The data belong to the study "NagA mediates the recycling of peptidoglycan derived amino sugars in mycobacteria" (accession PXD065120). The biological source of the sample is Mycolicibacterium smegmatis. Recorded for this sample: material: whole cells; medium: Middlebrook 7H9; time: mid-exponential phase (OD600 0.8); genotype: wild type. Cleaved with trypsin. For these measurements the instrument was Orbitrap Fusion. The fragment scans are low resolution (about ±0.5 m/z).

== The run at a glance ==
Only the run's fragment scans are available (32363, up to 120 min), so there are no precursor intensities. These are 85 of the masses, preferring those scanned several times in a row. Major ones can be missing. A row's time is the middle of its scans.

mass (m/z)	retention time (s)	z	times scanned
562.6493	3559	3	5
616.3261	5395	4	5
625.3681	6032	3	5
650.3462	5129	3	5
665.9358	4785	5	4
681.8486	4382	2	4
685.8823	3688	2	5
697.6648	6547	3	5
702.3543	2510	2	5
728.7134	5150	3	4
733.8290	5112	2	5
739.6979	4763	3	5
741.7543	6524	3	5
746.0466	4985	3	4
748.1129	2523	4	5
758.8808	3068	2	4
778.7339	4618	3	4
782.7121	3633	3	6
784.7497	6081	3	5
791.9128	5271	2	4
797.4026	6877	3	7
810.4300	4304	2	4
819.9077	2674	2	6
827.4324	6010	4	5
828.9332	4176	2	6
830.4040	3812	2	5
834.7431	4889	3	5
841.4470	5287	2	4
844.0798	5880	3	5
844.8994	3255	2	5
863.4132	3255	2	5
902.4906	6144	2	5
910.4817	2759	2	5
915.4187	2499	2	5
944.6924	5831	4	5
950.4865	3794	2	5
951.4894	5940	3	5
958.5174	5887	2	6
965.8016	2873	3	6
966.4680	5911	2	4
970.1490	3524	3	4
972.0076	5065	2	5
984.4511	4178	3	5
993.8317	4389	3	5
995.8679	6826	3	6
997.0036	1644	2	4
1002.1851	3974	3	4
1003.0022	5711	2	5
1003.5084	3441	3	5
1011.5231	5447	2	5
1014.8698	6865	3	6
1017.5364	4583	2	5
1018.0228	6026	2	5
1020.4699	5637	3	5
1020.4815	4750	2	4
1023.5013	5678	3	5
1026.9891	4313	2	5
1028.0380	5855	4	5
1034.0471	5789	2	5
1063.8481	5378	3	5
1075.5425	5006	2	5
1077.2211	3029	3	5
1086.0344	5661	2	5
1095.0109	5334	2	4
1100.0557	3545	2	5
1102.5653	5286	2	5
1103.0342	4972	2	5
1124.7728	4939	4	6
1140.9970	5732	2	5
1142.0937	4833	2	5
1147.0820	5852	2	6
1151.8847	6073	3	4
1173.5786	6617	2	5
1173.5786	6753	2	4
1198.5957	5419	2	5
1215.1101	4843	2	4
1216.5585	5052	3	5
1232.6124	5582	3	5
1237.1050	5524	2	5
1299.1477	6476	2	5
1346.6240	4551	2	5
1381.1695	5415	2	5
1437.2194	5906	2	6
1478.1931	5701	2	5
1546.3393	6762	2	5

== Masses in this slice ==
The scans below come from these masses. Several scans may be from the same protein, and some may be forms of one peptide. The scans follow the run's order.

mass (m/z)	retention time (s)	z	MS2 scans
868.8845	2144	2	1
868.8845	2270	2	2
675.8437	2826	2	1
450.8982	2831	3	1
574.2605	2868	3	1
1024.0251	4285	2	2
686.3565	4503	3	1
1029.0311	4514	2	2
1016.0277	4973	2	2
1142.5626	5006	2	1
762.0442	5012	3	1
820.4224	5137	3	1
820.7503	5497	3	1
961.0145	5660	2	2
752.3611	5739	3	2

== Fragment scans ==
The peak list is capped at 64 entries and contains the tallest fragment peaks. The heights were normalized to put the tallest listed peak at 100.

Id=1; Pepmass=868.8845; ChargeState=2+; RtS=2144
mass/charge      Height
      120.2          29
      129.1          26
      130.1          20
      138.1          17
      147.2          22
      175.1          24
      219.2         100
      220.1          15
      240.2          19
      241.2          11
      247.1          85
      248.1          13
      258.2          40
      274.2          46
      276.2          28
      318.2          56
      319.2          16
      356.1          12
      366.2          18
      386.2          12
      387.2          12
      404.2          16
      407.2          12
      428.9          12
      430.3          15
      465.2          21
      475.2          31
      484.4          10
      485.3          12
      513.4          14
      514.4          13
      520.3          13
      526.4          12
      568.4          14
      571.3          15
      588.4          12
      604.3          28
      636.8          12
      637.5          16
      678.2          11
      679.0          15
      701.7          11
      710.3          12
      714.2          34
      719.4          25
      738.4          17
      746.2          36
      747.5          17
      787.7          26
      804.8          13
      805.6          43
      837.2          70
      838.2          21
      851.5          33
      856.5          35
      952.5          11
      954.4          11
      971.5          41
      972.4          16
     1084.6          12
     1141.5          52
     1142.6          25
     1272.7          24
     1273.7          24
Peak identities:
| m/z | ion |
|---|---|
| 120.2 | F immonium |
| 129.1 | y1-18 |
| 147.2 | y1 |
| 219.2 | a2 |
| 247.1 | b2 |
| 258.2 | y2-18 |
| 276.2 | y2 |
| 318.2 | b3 |
| 386.2 | y3-18 |
| 404.2 | y3 |
| 428.9 | y7^2 |
| 465.2 | b4 |
| 475.2 | y4 |
| 568.4 | a5 |
| 571.3 | y10^2 |
| 604.3 | y5 |
| 636.8 | y11^2 |
| 710.3 | y12^2 |
| 719.4 | y6 |
| 738.4 | a7 |
| 746.2 | y13^2 |
| 856.5 | y7 |
| 954.4 | y8-17 |
| 971.5 | y8 |
| 972.4 | y8 iso1 |
| 1084.6 | y9 |
| 1141.5 | y10 |
| 1142.6 | y10 iso1 |
| 1272.7 | y11 |
| 1273.7 | y11 iso1 |
Shortlist:
- VFAM[Oxidation]MGIDHDEAQEK (98%)
Source protein: Aspartate--tRNA(Asp/Asn) ligase (aspS, A0QWN3)

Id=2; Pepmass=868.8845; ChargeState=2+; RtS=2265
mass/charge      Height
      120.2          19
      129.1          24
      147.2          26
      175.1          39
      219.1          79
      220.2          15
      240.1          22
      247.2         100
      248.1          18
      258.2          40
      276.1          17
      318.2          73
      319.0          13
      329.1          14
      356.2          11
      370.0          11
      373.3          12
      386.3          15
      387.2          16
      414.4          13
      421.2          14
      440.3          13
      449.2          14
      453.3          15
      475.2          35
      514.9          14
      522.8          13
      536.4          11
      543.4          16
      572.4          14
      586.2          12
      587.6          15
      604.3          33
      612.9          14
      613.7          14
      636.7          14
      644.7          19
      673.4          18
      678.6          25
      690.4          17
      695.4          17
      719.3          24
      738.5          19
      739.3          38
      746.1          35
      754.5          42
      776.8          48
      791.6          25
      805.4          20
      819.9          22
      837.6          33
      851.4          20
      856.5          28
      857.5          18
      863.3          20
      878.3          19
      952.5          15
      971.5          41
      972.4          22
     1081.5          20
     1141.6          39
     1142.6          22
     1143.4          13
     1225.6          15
Same precursor as scan 1, but 2 min later. A modification may sit on another residue here, which would move the fragments between the two sites. The peaks in common include that scan's y2, y4, y5, y6, y7, y8, y10 and y13^2.
Peak identities:
| m/z | ion |
|---|---|
| 120.2 | F immonium |
| 129.1 | y1-18 |
| 147.2 | y1 |
| 219.1 | a2 |
| 247.2 | b2 |
| 258.2 | y2-18 |
| 276.1 | y2 |
| 318.2 | b3 |
| 386.3 | y3-18 |
| 387.2 | y3-17 |
| 421.2 | a4 |
| 449.2 | b4 |
| 475.2 | y4 |
| 604.3 | y5 |
| 644.7 | y11^2 |
| 719.3 | y6 |
| 746.1 | y13^2 |
| 856.5 | y7 |
| 857.5 | y7 iso1 |
| 863.3 | b8-18 |
| 971.5 | y8 |
| 972.4 | y8 iso1 |
| 1141.6 | y10 |
| 1142.6 | y10 iso1 |
Shortlist:
- VFAMM[Oxidation]GIDHDEAQEK (95%)
Source protein: Aspartate--tRNA(Asp/Asn) ligase (aspS, A0QWN3)

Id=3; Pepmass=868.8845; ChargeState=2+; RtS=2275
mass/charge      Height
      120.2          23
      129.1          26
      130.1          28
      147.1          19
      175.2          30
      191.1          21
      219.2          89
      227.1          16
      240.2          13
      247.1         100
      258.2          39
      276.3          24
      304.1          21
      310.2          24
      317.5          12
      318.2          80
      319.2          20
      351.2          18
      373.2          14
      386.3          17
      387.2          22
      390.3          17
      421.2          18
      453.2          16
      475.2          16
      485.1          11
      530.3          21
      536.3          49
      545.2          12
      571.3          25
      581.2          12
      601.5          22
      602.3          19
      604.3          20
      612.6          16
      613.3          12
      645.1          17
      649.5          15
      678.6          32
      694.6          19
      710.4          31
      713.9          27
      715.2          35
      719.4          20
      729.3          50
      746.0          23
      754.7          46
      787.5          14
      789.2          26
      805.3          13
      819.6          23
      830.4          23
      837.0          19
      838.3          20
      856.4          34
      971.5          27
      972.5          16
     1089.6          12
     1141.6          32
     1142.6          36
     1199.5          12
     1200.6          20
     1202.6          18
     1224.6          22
Same precursor as scan 1, but 2 min later. A modification may sit on another residue here, which would move the fragments between the two sites. Shared peaks include that scan's y5, y6, y7, y8, y10, y10^2, y12^2 and y13^2.
Peak identities:
| m/z | ion |
|---|---|
| 120.2 | F immonium |
| 129.1 | y1-18 |
| 130.1 | y1-17 |
| 147.1 | y1 |
| 219.2 | a2 |
| 247.1 | b2 |
| 258.2 | y2-18 |
| 276.3 | y2 |
| 318.2 | b3 |
| 386.3 | y3-18 |
| 387.2 | y3-17 |
| 421.2 | a4 |
| 475.2 | y4 |
| 571.3 | y10^2 |
| 604.3 | y5 |
| 645.1 | y11^2 |
| 710.4 | y12^2 |
| 719.4 | y6 |
| 746.0 | y13^2 |
| 819.6 | y14^2 |
| 856.4 | y7 |
| 971.5 | y8 |
| 972.5 | y8 iso1 |
| 1141.6 | y10 |
Shortlist:
- VFAMM[Oxidation]GIDHDEAQEK (75%)
- VFAM[Oxidation]MGIDHDEAQEK (20%)
Positional isomers that this scan does not fully resolve.
Source protein: Aspartate--tRNA(Asp/Asn) ligase (aspS, A0QWN3)

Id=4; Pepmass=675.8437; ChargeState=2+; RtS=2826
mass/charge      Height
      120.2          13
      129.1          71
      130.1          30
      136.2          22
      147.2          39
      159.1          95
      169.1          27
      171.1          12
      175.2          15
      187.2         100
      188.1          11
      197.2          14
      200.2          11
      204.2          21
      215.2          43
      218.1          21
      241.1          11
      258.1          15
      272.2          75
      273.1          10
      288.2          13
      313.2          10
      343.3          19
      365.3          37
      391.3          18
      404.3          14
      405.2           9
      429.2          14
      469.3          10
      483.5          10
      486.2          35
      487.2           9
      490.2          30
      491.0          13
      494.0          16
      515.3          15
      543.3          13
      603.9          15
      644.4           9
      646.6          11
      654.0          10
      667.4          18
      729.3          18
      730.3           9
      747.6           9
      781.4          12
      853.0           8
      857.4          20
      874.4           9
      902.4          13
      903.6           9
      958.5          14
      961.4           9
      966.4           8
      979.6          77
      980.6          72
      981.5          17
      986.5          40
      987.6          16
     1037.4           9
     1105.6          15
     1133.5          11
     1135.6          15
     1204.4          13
Peak identities:
| m/z | ion |
|---|---|
| 120.2 | F immonium |
| 129.1 | a1 or y1-18 |
| 147.2 | y1 |
| 159.1 | W immonium |
| 200.2 | y2-18 |
| 218.1 | y2 |
| 241.1 | b2-17 |
| 258.1 | b2 |
| 272.2 | b5^2 |
| 343.3 | a3 |
| 365.3 | y3 |
| 469.3 | b4-17 |
| 486.2 | b4 |
| 487.2 | b4 iso1 |
| 491.0 | y8^2 |
| 543.3 | b5 |
| 729.3 | b6 |
| 730.3 | b6 iso1 |
| 857.4 | b7 |
| 986.5 | b8 |
| 987.6 | b8 iso1 |
| 1133.5 | b9 |
Shortlist:
- RTLDGWQEFAK (99%)
Source protein: Aspartate--tRNA(Asp/Asn) ligase (aspS, A0QWN3)

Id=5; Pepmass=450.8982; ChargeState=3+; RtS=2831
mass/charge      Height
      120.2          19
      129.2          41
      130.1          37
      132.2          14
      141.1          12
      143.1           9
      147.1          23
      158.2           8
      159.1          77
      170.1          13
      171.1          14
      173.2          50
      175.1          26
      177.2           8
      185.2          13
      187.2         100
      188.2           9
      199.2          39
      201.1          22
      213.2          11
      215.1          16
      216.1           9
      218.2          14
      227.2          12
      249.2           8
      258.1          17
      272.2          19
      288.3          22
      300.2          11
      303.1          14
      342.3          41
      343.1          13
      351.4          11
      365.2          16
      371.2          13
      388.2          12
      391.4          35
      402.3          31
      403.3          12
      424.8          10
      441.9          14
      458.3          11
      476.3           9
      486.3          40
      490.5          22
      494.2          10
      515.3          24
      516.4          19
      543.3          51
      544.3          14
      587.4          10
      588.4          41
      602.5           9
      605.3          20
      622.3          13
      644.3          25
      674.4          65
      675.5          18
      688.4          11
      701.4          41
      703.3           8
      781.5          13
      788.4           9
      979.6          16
The same neutral mass as scan 4, at another charge and at about the same time. Recurring here: that scan's b2, b4, b5, b5^2, y1 and y2.
Peak identities:
| m/z | ion |
|---|---|
| 120.2 | F immonium |
| 129.2 | a1 or y1-18 |
| 147.1 | y1 |
| 159.1 | W immonium |
| 201.1 | y2-17 |
| 218.2 | y2 |
| 258.1 | b2 |
| 272.2 | b5^2 |
| 365.2 | y3 or b6^2 |
| 371.2 | b3 |
| 476.3 | y4-18 |
| 486.3 | b4 |
| 494.2 | y4 |
| 543.3 | b5 |
| 544.3 | b5 iso1 |
| 622.3 | y5 |
Shortlist:
- RTLDGWQEFAK (99%)
Source protein: Aspartate--tRNA(Asp/Asn) ligase (aspS, A0QWN3)

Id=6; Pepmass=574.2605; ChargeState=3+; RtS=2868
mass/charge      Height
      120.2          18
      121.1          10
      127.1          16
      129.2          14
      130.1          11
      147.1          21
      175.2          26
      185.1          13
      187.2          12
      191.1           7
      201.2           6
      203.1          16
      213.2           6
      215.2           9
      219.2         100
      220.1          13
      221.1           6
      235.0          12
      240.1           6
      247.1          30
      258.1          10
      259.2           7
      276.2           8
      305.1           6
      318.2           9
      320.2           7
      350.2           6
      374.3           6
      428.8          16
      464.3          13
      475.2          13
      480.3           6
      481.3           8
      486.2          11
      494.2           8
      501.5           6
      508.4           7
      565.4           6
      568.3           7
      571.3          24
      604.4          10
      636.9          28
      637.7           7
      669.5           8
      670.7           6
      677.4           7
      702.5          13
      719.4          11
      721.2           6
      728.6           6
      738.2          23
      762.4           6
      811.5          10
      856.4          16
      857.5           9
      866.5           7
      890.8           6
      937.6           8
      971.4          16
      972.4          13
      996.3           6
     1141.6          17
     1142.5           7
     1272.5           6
Against scan 1, the neutral mass is about 15.99 Da lighter. Recurring here: that scan's y6, y7, y7^2, y8, y10, y10^2, y11 and y11^2. Moved by the same mass, divided by the ion's charge: that scan's y12^2 to 702.5, y13^2 to 738.2.
Peak identities:
| m/z | ion |
|---|---|
| 120.2 | F immonium |
| 129.2 | y1-18 |
| 147.1 | y1 |
| 219.2 | a2 |
| 247.1 | b2 |
| 258.1 | y2-18 |
| 276.2 | y2 |
| 318.2 | b3 |
| 428.8 | y7^2 |
| 475.2 | y4 |
| 486.2 | y8^2 |
| 568.3 | parent-18^3 |
| 571.3 | y10^2 |
| 604.4 | y5 |
| 636.9 | y11^2 |
| 702.5 | y12^2 |
| 719.4 | y6 |
| 738.2 | y13^2 |
| 811.5 | y14^2 |
| 856.4 | y7 |
| 857.5 | y7 iso1 |
| 971.4 | y8 |
| 972.4 | y8 iso1 |
| 1141.6 | y10 |
| 1142.5 | y10 iso1 |
| 1272.5 | y11 |
Shortlist:
- VFAMMGIDHDEAQEK (99%)
Source protein: Aspartate--tRNA(Asp/Asn) ligase (aspS, A0QWN3)

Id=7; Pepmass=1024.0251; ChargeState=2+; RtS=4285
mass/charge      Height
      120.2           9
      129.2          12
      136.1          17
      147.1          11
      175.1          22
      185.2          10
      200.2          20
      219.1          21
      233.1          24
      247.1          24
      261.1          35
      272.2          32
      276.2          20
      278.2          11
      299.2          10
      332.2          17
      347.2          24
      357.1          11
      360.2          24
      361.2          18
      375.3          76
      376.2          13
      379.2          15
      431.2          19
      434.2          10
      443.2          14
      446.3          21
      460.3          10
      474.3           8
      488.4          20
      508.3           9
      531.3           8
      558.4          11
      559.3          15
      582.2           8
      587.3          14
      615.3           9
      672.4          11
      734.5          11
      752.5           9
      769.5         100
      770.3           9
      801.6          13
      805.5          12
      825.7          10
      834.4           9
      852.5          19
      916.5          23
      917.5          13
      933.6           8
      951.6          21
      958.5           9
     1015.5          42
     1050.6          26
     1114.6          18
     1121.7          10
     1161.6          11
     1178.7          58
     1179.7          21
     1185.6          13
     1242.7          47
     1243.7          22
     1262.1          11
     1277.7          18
Peak identities:
| m/z | ion |
|---|---|
| 120.2 | F immonium |
| 136.1 | Y immonium |
| 175.1 | y1 |
| 219.1 | a2 |
| 247.1 | b2 |
| 272.2 | y2 |
| 347.2 | a3 |
| 375.3 | b3 |
| 376.2 | b3 iso1 |
| 446.3 | b4 |
| 508.3 | y10^2 |
| 558.4 | y5 |
| 615.3 | y6 |
| 672.4 | y7 |
| 769.5 | y8 |
| 770.3 | y8 iso1 |
| 801.6 | y16^2 |
| 805.5 | b7 |
| 916.5 | y9 or b9-17 |
| 933.6 | b9 |
| 1015.5 | y10 |
| 1114.6 | y11 |
| 1185.6 | y12 |
| 1242.7 | y13 |
| 1243.7 | y13 iso1 |
Shortlist:
- VFQAPYVGAVVM[Oxidation]PGGASQPR (99%)
Source protein: Aspartate--tRNA(Asp/Asn) ligase (aspS, A0QWN3)

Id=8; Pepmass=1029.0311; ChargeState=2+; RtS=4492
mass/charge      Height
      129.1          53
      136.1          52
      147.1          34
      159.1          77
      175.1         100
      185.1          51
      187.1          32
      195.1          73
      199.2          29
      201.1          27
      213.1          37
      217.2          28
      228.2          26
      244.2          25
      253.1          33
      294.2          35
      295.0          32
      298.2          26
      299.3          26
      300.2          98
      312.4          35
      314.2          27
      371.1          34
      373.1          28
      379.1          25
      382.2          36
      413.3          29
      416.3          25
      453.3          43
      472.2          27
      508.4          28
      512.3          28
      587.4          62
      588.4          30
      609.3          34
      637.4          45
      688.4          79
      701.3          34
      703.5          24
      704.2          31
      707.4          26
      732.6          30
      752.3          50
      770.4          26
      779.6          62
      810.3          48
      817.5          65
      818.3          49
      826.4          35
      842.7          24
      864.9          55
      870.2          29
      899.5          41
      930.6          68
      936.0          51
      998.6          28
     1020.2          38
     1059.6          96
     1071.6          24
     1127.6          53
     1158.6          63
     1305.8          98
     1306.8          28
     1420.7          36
Peak identities:
| m/z | ion |
|---|---|
| 159.1 | a2 |
| 175.1 | y1 |
| 187.1 | b2 |
| 300.2 | b3 |
| 371.1 | b4 |
| 472.2 | a5 or y4-18 |
| 587.4 | y5 |
| 588.4 | y5 iso1 |
| 609.3 | a6 |
| 637.4 | b6 |
| 688.4 | y6 |
| 752.3 | b7 |
| 779.6 | y13^2 |
| 817.5 | y7 |
| 899.5 | b8 |
| 930.6 | y8 |
| 936.0 | y16^2 |
| 998.6 | b9 |
| 1020.2 | parent-18^2 |
| 1059.6 | y9 |
| 1127.6 | b10 |
| 1158.6 | y10 |
| 1305.8 | y11 |
| 1306.8 | y11 iso1 |
| 1420.7 | y12 |
Shortlist:
- SVLAEHDFVEIETPTLTR (99%)
Source protein: Aspartate--tRNA(Asp/Asn) ligase (aspS, A0QWN3)

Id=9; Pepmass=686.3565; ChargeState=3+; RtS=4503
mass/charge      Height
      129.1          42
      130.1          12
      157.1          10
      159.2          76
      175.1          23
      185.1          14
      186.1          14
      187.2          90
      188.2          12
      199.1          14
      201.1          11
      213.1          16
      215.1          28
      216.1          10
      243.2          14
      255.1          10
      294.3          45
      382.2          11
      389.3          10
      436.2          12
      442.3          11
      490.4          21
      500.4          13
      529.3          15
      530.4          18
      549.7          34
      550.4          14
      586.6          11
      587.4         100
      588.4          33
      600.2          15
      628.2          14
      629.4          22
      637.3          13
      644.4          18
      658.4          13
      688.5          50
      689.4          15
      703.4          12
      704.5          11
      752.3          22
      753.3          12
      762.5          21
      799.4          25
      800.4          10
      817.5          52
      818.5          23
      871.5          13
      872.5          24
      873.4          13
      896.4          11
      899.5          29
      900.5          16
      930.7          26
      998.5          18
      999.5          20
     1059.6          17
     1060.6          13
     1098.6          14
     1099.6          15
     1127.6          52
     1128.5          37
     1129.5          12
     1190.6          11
The same neutral mass as scan 8, at another charge and at about the same time. Shared peaks include scan 8's b8, b9, b10, y1, y5, y6, y7 and y9.
Peak identities:
| m/z | ion |
|---|---|
| 157.1 | y1-18 |
| 159.2 | a2 |
| 175.1 | y1 |
| 187.2 | b2 |
| 294.3 | y5^2 |
| 389.3 | y3 |
| 490.4 | y4 |
| 500.4 | b5 |
| 530.4 | y9^2 |
| 587.4 | y5 |
| 588.4 | y5 iso1 |
| 637.3 | b6 |
| 688.5 | y6 |
| 689.4 | y6 iso1 |
| 752.3 | b7 |
| 753.3 | b7 iso1 |
| 799.4 | y7-18 |
| 817.5 | y7 |
| 818.5 | y7 iso1 |
| 899.5 | b8 |
| 900.5 | b8 iso1 |
| 998.5 | b9 |
| 1059.6 | y9 |
| 1060.6 | y9 iso1 |
| 1127.6 | b10 |
| 1128.5 | b10 iso1 |
Shortlist:
- SVLAEHDFVEIETPTLTR (99%)
Source protein: Aspartate--tRNA(Asp/Asn) ligase (aspS, A0QWN3)

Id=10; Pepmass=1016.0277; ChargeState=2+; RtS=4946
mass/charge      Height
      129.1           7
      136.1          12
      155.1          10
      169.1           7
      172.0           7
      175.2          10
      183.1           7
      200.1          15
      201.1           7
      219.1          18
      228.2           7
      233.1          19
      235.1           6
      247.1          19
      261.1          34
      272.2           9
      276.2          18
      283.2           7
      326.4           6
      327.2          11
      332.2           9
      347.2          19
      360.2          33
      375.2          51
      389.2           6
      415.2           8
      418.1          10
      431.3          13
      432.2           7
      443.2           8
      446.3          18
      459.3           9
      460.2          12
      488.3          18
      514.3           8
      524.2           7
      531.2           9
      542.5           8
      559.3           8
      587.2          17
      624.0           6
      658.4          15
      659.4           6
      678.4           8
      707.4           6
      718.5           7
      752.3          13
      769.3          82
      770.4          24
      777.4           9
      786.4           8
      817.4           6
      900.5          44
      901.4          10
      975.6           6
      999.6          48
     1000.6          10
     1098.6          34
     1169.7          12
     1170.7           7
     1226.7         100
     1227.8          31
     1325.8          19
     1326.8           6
Relative to scan 7, the neutral mass is about 15.99 Da lighter. Recurring here: that scan's b2, b3, b4, y1, y2 and y8. Moved by the same mass: that scan's y10 to 999.6, y11 to 1098.6, y12 to 1169.7, y13 to 1226.7.
Peak identities:
| m/z | ion |
|---|---|
| 136.1 | Y immonium |
| 175.2 | y1 |
| 219.1 | a2 |
| 247.1 | b2 |
| 272.2 | y2 |
| 347.2 | a3 |
| 375.2 | b3 |
| 446.3 | b4 |
| 678.4 | a6 |
| 752.3 | y8-17 |
| 769.3 | y8 |
| 770.4 | y8 iso1 |
| 900.5 | y9 |
| 901.4 | y9 iso1 |
| 999.6 | y10 |
| 1000.6 | y10 iso1 |
| 1098.6 | y11 |
| 1169.7 | y12 |
| 1170.7 | y12 iso1 |
| 1226.7 | y13 |
| 1227.8 | y13 iso1 |
| 1325.8 | y14 |
| 1326.8 | y14 iso1 |
Shortlist:
- VFQAPYVGAVVMPGGASQPR (99%)
Source protein: Aspartate--tRNA(Asp/Asn) ligase (aspS, A0QWN3)

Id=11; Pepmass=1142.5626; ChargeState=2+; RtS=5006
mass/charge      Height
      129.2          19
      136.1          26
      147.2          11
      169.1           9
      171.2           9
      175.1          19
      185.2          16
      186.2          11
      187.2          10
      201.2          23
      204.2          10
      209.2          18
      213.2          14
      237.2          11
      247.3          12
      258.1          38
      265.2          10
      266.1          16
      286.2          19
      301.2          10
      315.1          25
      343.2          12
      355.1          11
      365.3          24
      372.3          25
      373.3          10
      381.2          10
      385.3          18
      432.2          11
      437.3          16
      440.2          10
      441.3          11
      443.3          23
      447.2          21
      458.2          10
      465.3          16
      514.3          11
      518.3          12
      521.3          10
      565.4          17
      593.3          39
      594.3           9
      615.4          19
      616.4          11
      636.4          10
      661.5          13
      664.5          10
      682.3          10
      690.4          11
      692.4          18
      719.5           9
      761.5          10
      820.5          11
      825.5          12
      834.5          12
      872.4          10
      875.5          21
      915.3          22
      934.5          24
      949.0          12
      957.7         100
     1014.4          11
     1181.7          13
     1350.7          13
Peak identities:
| m/z | ion |
|---|---|
| 129.2 | y1-18 |
| 147.2 | y1 |
| 201.2 | y2-17 |
| 258.1 | a3 |
| 286.2 | b3 |
| 315.1 | y3 |
| 372.3 | y4 |
| 385.3 | b4 |
| 443.3 | y5 |
| 514.3 | y6 |
| 565.4 | a6 |
| 593.3 | b6 |
| 594.3 | b6 iso1 |
| 661.5 | y7 |
| 664.5 | a7 |
| 692.4 | b7 |
| 820.5 | b9 |
| 915.3 | y18^2 |
| 934.5 | b10 |
| 1350.7 | y13 |
Shortlist:
- DGLVAHVGANPGDC[Carbamidomethyl]IFFAAGPAK (99%)
Source protein: Aspartate--tRNA(Asp/Asn) ligase (aspS, A0QWN3)

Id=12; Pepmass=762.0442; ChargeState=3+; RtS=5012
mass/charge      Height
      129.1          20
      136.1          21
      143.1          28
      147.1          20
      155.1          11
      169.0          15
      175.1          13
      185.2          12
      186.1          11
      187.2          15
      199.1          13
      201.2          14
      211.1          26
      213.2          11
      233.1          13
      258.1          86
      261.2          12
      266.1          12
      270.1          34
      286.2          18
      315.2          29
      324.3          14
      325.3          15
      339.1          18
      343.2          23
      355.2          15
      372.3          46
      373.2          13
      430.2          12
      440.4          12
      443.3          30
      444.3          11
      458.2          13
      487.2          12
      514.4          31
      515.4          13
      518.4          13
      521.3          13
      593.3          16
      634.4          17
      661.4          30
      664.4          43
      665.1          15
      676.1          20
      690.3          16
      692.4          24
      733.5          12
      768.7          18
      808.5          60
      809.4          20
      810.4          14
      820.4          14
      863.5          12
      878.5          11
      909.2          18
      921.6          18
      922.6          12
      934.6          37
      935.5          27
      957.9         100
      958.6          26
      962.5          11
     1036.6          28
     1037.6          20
The same neutral mass as scan 11, in a different charge state and at about the same time. Shared peaks include scan 11's b9, b10, y1, y3, y4, y5, y6 and y7.
Peak identities:
| m/z | ion |
|---|---|
| 129.1 | y1-18 |
| 147.1 | y1 |
| 201.2 | y2-17 |
| 258.1 | a3 |
| 286.2 | b3 |
| 315.2 | y3 |
| 355.2 | y4-17 |
| 372.3 | y4 |
| 373.2 | y4 iso1 |
| 443.3 | y5 |
| 444.3 | y5 iso1 |
| 514.4 | y6 |
| 515.4 | y6 iso1 |
| 593.3 | b6 |
| 661.4 | y7 |
| 664.4 | a7 |
| 676.1 | y13^2 |
| 692.4 | b7 |
| 768.7 | y15^2 |
| 808.5 | y8 |
| 809.4 | y8 iso1 |
| 820.4 | b9 |
| 921.6 | y9 |
| 922.6 | y9 iso1 |
| 934.6 | b10 |
| 935.5 | b10 iso1 |
Shortlist:
- DGLVAHVGANPGDC[Carbamidomethyl]IFFAAGPAK (99%)
Source protein: Aspartate--tRNA(Asp/Asn) ligase (aspS, A0QWN3)

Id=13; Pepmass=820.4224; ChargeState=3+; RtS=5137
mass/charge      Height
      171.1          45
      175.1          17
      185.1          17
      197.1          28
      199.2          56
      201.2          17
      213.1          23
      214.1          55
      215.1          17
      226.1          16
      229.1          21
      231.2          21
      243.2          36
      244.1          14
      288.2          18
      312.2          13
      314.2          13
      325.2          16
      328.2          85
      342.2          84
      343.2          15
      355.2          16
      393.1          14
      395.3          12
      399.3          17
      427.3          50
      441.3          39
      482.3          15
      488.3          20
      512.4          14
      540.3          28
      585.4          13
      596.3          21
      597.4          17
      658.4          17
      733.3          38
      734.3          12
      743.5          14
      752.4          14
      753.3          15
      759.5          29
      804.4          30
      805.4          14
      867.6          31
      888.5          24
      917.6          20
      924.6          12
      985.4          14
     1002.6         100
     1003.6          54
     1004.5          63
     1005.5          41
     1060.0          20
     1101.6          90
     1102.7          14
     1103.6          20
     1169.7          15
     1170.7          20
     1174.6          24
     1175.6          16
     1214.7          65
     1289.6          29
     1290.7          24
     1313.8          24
Peak identities:
| m/z | ion |
|---|---|
| 175.1 | y1 |
| 197.1 | b2-17 |
| 214.1 | b2 |
| 314.2 | a3 |
| 325.2 | b3-17 |
| 342.2 | b3 |
| 395.3 | y3 |
| 427.3 | a4 |
| 482.3 | y4 |
| 512.4 | b5 |
| 596.3 | y5 or b6-17 |
| 733.3 | y6 |
| 734.3 | y6 iso1 |
| 743.5 | y14-18^2 or y21-18^3 |
| 752.4 | y14^2 |
| 804.4 | y7 |
| 805.4 | y7 iso1 |
| 867.6 | y16^2 |
| 917.6 | y8 |
| 1004.5 | y9 |
| 1005.5 | y9 iso1 |
| 1103.6 | y10 |
| 1170.7 | b11 |
| 1174.6 | y11 |
| 1175.6 | y11 iso1 |
| 1289.6 | y12 |
| 1290.7 | y12 iso1 |
Shortlist:
- VNQIGTLTETLDAVSLAHNSGYR (99%)
Source protein: Enolase (eno, A0R3B8)

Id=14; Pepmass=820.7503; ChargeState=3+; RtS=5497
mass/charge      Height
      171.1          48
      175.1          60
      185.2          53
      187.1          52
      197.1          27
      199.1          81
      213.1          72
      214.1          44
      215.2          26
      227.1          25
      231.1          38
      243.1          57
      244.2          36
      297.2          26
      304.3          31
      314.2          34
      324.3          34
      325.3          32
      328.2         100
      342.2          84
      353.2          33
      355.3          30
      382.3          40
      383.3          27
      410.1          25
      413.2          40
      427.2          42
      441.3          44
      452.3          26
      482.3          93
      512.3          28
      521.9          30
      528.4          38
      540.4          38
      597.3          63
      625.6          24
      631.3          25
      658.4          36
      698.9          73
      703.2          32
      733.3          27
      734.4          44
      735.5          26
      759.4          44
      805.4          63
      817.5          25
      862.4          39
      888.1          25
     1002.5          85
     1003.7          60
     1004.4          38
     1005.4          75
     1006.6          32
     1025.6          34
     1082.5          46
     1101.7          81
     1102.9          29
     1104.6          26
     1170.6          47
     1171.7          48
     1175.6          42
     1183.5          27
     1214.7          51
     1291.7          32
Relative to scan 13, this peptide measures about 0.98 Da heavier. Shared peaks include scan 13's b3, b5, b11, y1 and y4.
Peak identities:
| m/z | ion |
|---|---|
| 175.1 | y1 |
| 197.1 | b2-17 |
| 314.2 | a3 |
| 342.2 | b3 |
| 482.3 | y4 |
| 512.3 | b5 |
| 597.3 | y5 |
| 734.4 | y6 |
| 735.5 | y6 iso1 |
| 805.4 | y7 |
| 817.5 | y15^2 |
| 1005.4 | y9 |
| 1006.6 | y9 iso1 |
| 1104.6 | y10 |
| 1170.6 | b11 |
| 1175.6 | y11 |
Shortlist:
- VNQIGTLTETLDAVSLAHN[Deamidated]SGYR (98%)
Source protein: Enolase (eno, A0R3B8)

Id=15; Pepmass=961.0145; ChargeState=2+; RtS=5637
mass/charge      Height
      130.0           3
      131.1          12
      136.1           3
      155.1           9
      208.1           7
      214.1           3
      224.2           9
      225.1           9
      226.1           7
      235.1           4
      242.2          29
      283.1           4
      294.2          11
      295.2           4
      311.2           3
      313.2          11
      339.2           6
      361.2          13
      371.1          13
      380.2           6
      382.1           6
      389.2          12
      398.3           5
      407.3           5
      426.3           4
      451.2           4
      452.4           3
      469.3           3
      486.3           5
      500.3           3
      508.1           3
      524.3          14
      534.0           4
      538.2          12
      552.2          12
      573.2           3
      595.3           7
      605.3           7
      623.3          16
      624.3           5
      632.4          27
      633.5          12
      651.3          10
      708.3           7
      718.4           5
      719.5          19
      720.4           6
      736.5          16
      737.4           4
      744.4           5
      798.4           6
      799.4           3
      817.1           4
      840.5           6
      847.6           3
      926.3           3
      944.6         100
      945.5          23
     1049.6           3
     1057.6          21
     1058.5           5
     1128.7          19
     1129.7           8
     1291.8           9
Peak identities:
| m/z | ion |
|---|---|
| 130.0 | y1-17 |
| 136.1 | Y immonium |
| 214.1 | a2 |
| 224.2 | b2-18 |
| 242.2 | b2 |
| 294.2 | y2 |
| 311.2 | a3 |
| 339.2 | b3 |
| 389.2 | y3-18 |
| 407.3 | y3 |
| 632.4 | y5 |
| 633.5 | y5 iso1 |
| 719.5 | y6 |
| 720.4 | y6 iso1 |
| 840.5 | y15^2 |
| 847.6 | y7 |
| 944.6 | y8 |
| 945.5 | y8 iso1 |
| 1057.6 | y9 |
| 1058.5 | y9 iso1 |
| 1128.7 | y10 |
| 1129.7 | y10 iso1 |
| 1291.8 | y11 |
Shortlist:
- LQPGSFYALPQSPQLFK (99%)
Source protein: Aspartate--tRNA(Asp/Asn) ligase (aspS, A0QWN3)

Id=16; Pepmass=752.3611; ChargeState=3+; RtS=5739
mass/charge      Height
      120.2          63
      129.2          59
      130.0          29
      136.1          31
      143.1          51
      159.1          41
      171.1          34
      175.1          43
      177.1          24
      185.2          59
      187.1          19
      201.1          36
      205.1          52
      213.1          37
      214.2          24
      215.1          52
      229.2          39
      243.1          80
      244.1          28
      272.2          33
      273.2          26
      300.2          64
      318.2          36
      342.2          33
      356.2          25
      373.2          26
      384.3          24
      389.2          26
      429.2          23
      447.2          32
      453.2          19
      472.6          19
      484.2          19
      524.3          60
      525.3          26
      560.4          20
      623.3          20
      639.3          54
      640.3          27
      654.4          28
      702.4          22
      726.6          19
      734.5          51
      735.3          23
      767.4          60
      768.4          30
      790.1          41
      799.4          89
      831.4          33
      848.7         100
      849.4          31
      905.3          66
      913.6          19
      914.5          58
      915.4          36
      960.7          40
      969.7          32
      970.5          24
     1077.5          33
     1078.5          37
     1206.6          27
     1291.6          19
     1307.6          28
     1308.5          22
Peak identities:
| m/z | ion |
|---|---|
| 120.2 | F immonium |
| 136.1 | Y immonium |
| 175.1 | y1 |
| 177.1 | a2 |
| 187.1 | b2-18 |
| 205.1 | b2 |
| 300.2 | b3-18 |
| 318.2 | b3 |
| 384.3 | y6^2 |
| 429.2 | b4-18 |
| 447.2 | b4 |
| 524.3 | y4 |
| 639.3 | y5 |
| 640.3 | y5 iso1 |
| 654.4 | y10^2 |
| 734.5 | y11^2 |
| 767.4 | y6 |
| 768.4 | y6 iso1 |
| 848.7 | y13^2 |
| 905.3 | y14^2 |
| 914.5 | y7 |
| 915.4 | y7 iso1 |
| 969.7 | y15^2 |
| 1077.5 | y8 |
| 1206.6 | y9 |
| 1307.6 | y10 |
| 1308.5 | y10 iso1 |
Shortlist:
- FGIELVEC[Carbamidomethyl]TEYFKDTTFR (99%)
Source protein: Aspartate--tRNA(Asp/Asn) ligase (aspS, A0QWN3)

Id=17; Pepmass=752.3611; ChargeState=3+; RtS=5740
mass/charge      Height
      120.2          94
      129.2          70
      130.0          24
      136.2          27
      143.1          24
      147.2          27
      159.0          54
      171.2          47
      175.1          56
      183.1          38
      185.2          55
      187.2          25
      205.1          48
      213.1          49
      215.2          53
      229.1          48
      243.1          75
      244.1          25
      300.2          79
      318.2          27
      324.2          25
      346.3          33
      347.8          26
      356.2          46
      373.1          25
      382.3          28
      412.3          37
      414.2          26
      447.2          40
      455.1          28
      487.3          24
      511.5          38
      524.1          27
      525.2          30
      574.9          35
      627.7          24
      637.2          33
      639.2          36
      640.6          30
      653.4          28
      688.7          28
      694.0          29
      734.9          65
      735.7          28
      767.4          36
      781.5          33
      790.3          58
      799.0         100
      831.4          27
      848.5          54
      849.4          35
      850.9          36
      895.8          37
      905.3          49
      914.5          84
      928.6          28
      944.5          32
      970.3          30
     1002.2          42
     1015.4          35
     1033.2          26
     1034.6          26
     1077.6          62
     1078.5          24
Same precursor as scan 16 and at about the same time. Shared peaks include that scan's b4, y1, y5, y6, y7, y8, y13^2 and y14^2.
Peak identities:
| m/z | ion |
|---|---|
| 120.2 | F immonium |
| 136.2 | Y immonium |
| 175.1 | y1 |
| 187.2 | b2-18 |
| 205.1 | b2 |
| 300.2 | b3-18 |
| 318.2 | b3 |
| 447.2 | b4 |
| 525.2 | b9^2 |
| 639.2 | y5 |
| 767.4 | y6 |
| 799.0 | y12^2 |
| 848.5 | y13^2 |
| 905.3 | y14^2 |
| 914.5 | y7 |
| 1077.6 | y8 |
| 1078.5 | y8 iso1 |
Shortlist:
- FGIELVEC[Carbamidomethyl]TEYFKDTTFR (99%)
Source protein: Aspartate--tRNA(Asp/Asn) ligase (aspS, A0QWN3)

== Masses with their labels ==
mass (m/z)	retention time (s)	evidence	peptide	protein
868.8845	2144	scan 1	VFAM[Oxidation]MGIDHDEAQEK	aspS
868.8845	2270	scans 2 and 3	VFAMM[Oxidation]GIDHDEAQEK	aspS
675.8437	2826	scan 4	RTLDGWQEFAK	aspS
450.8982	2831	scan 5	RTLDGWQEFAK	aspS
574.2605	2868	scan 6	VFAMMGIDHDEAQEK	aspS
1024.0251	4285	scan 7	VFQAPYVGAVVM[Oxidation]PGGASQPR	aspS
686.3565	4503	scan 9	SVLAEHDFVEIETPTLTR	aspS
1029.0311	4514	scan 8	SVLAEHDFVEIETPTLTR	aspS
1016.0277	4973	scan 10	VFQAPYVGAVVMPGGASQPR	aspS
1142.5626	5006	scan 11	DGLVAHVGANPGDC[Carbamidomethyl]IFFAAGPAK	aspS
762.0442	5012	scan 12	DGLVAHVGANPGDC[Carbamidomethyl]IFFAAGPAK	aspS
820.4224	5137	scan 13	VNQIGTLTETLDAVSLAHNSGYR	eno
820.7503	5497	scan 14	VNQIGTLTETLDAVSLAHN[Deamidated]SGYR	eno
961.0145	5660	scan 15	LQPGSFYALPQSPQLFK	aspS
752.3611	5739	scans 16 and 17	FGIELVEC[Carbamidomethyl]TEYFKDTTFR	aspS

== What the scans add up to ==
- Scans 1, 2, 3, 4, 5, 6, 7, 8, 9, 10, 11, 12, 15, 16 and 17: 7 peptides of Aspartate--tRNA(Asp/Asn) ligase (aspS, A0QWN3). These scans cover residues 149-166, 181-197, 287-335, 367-389 and 499-513 of its 598 residues.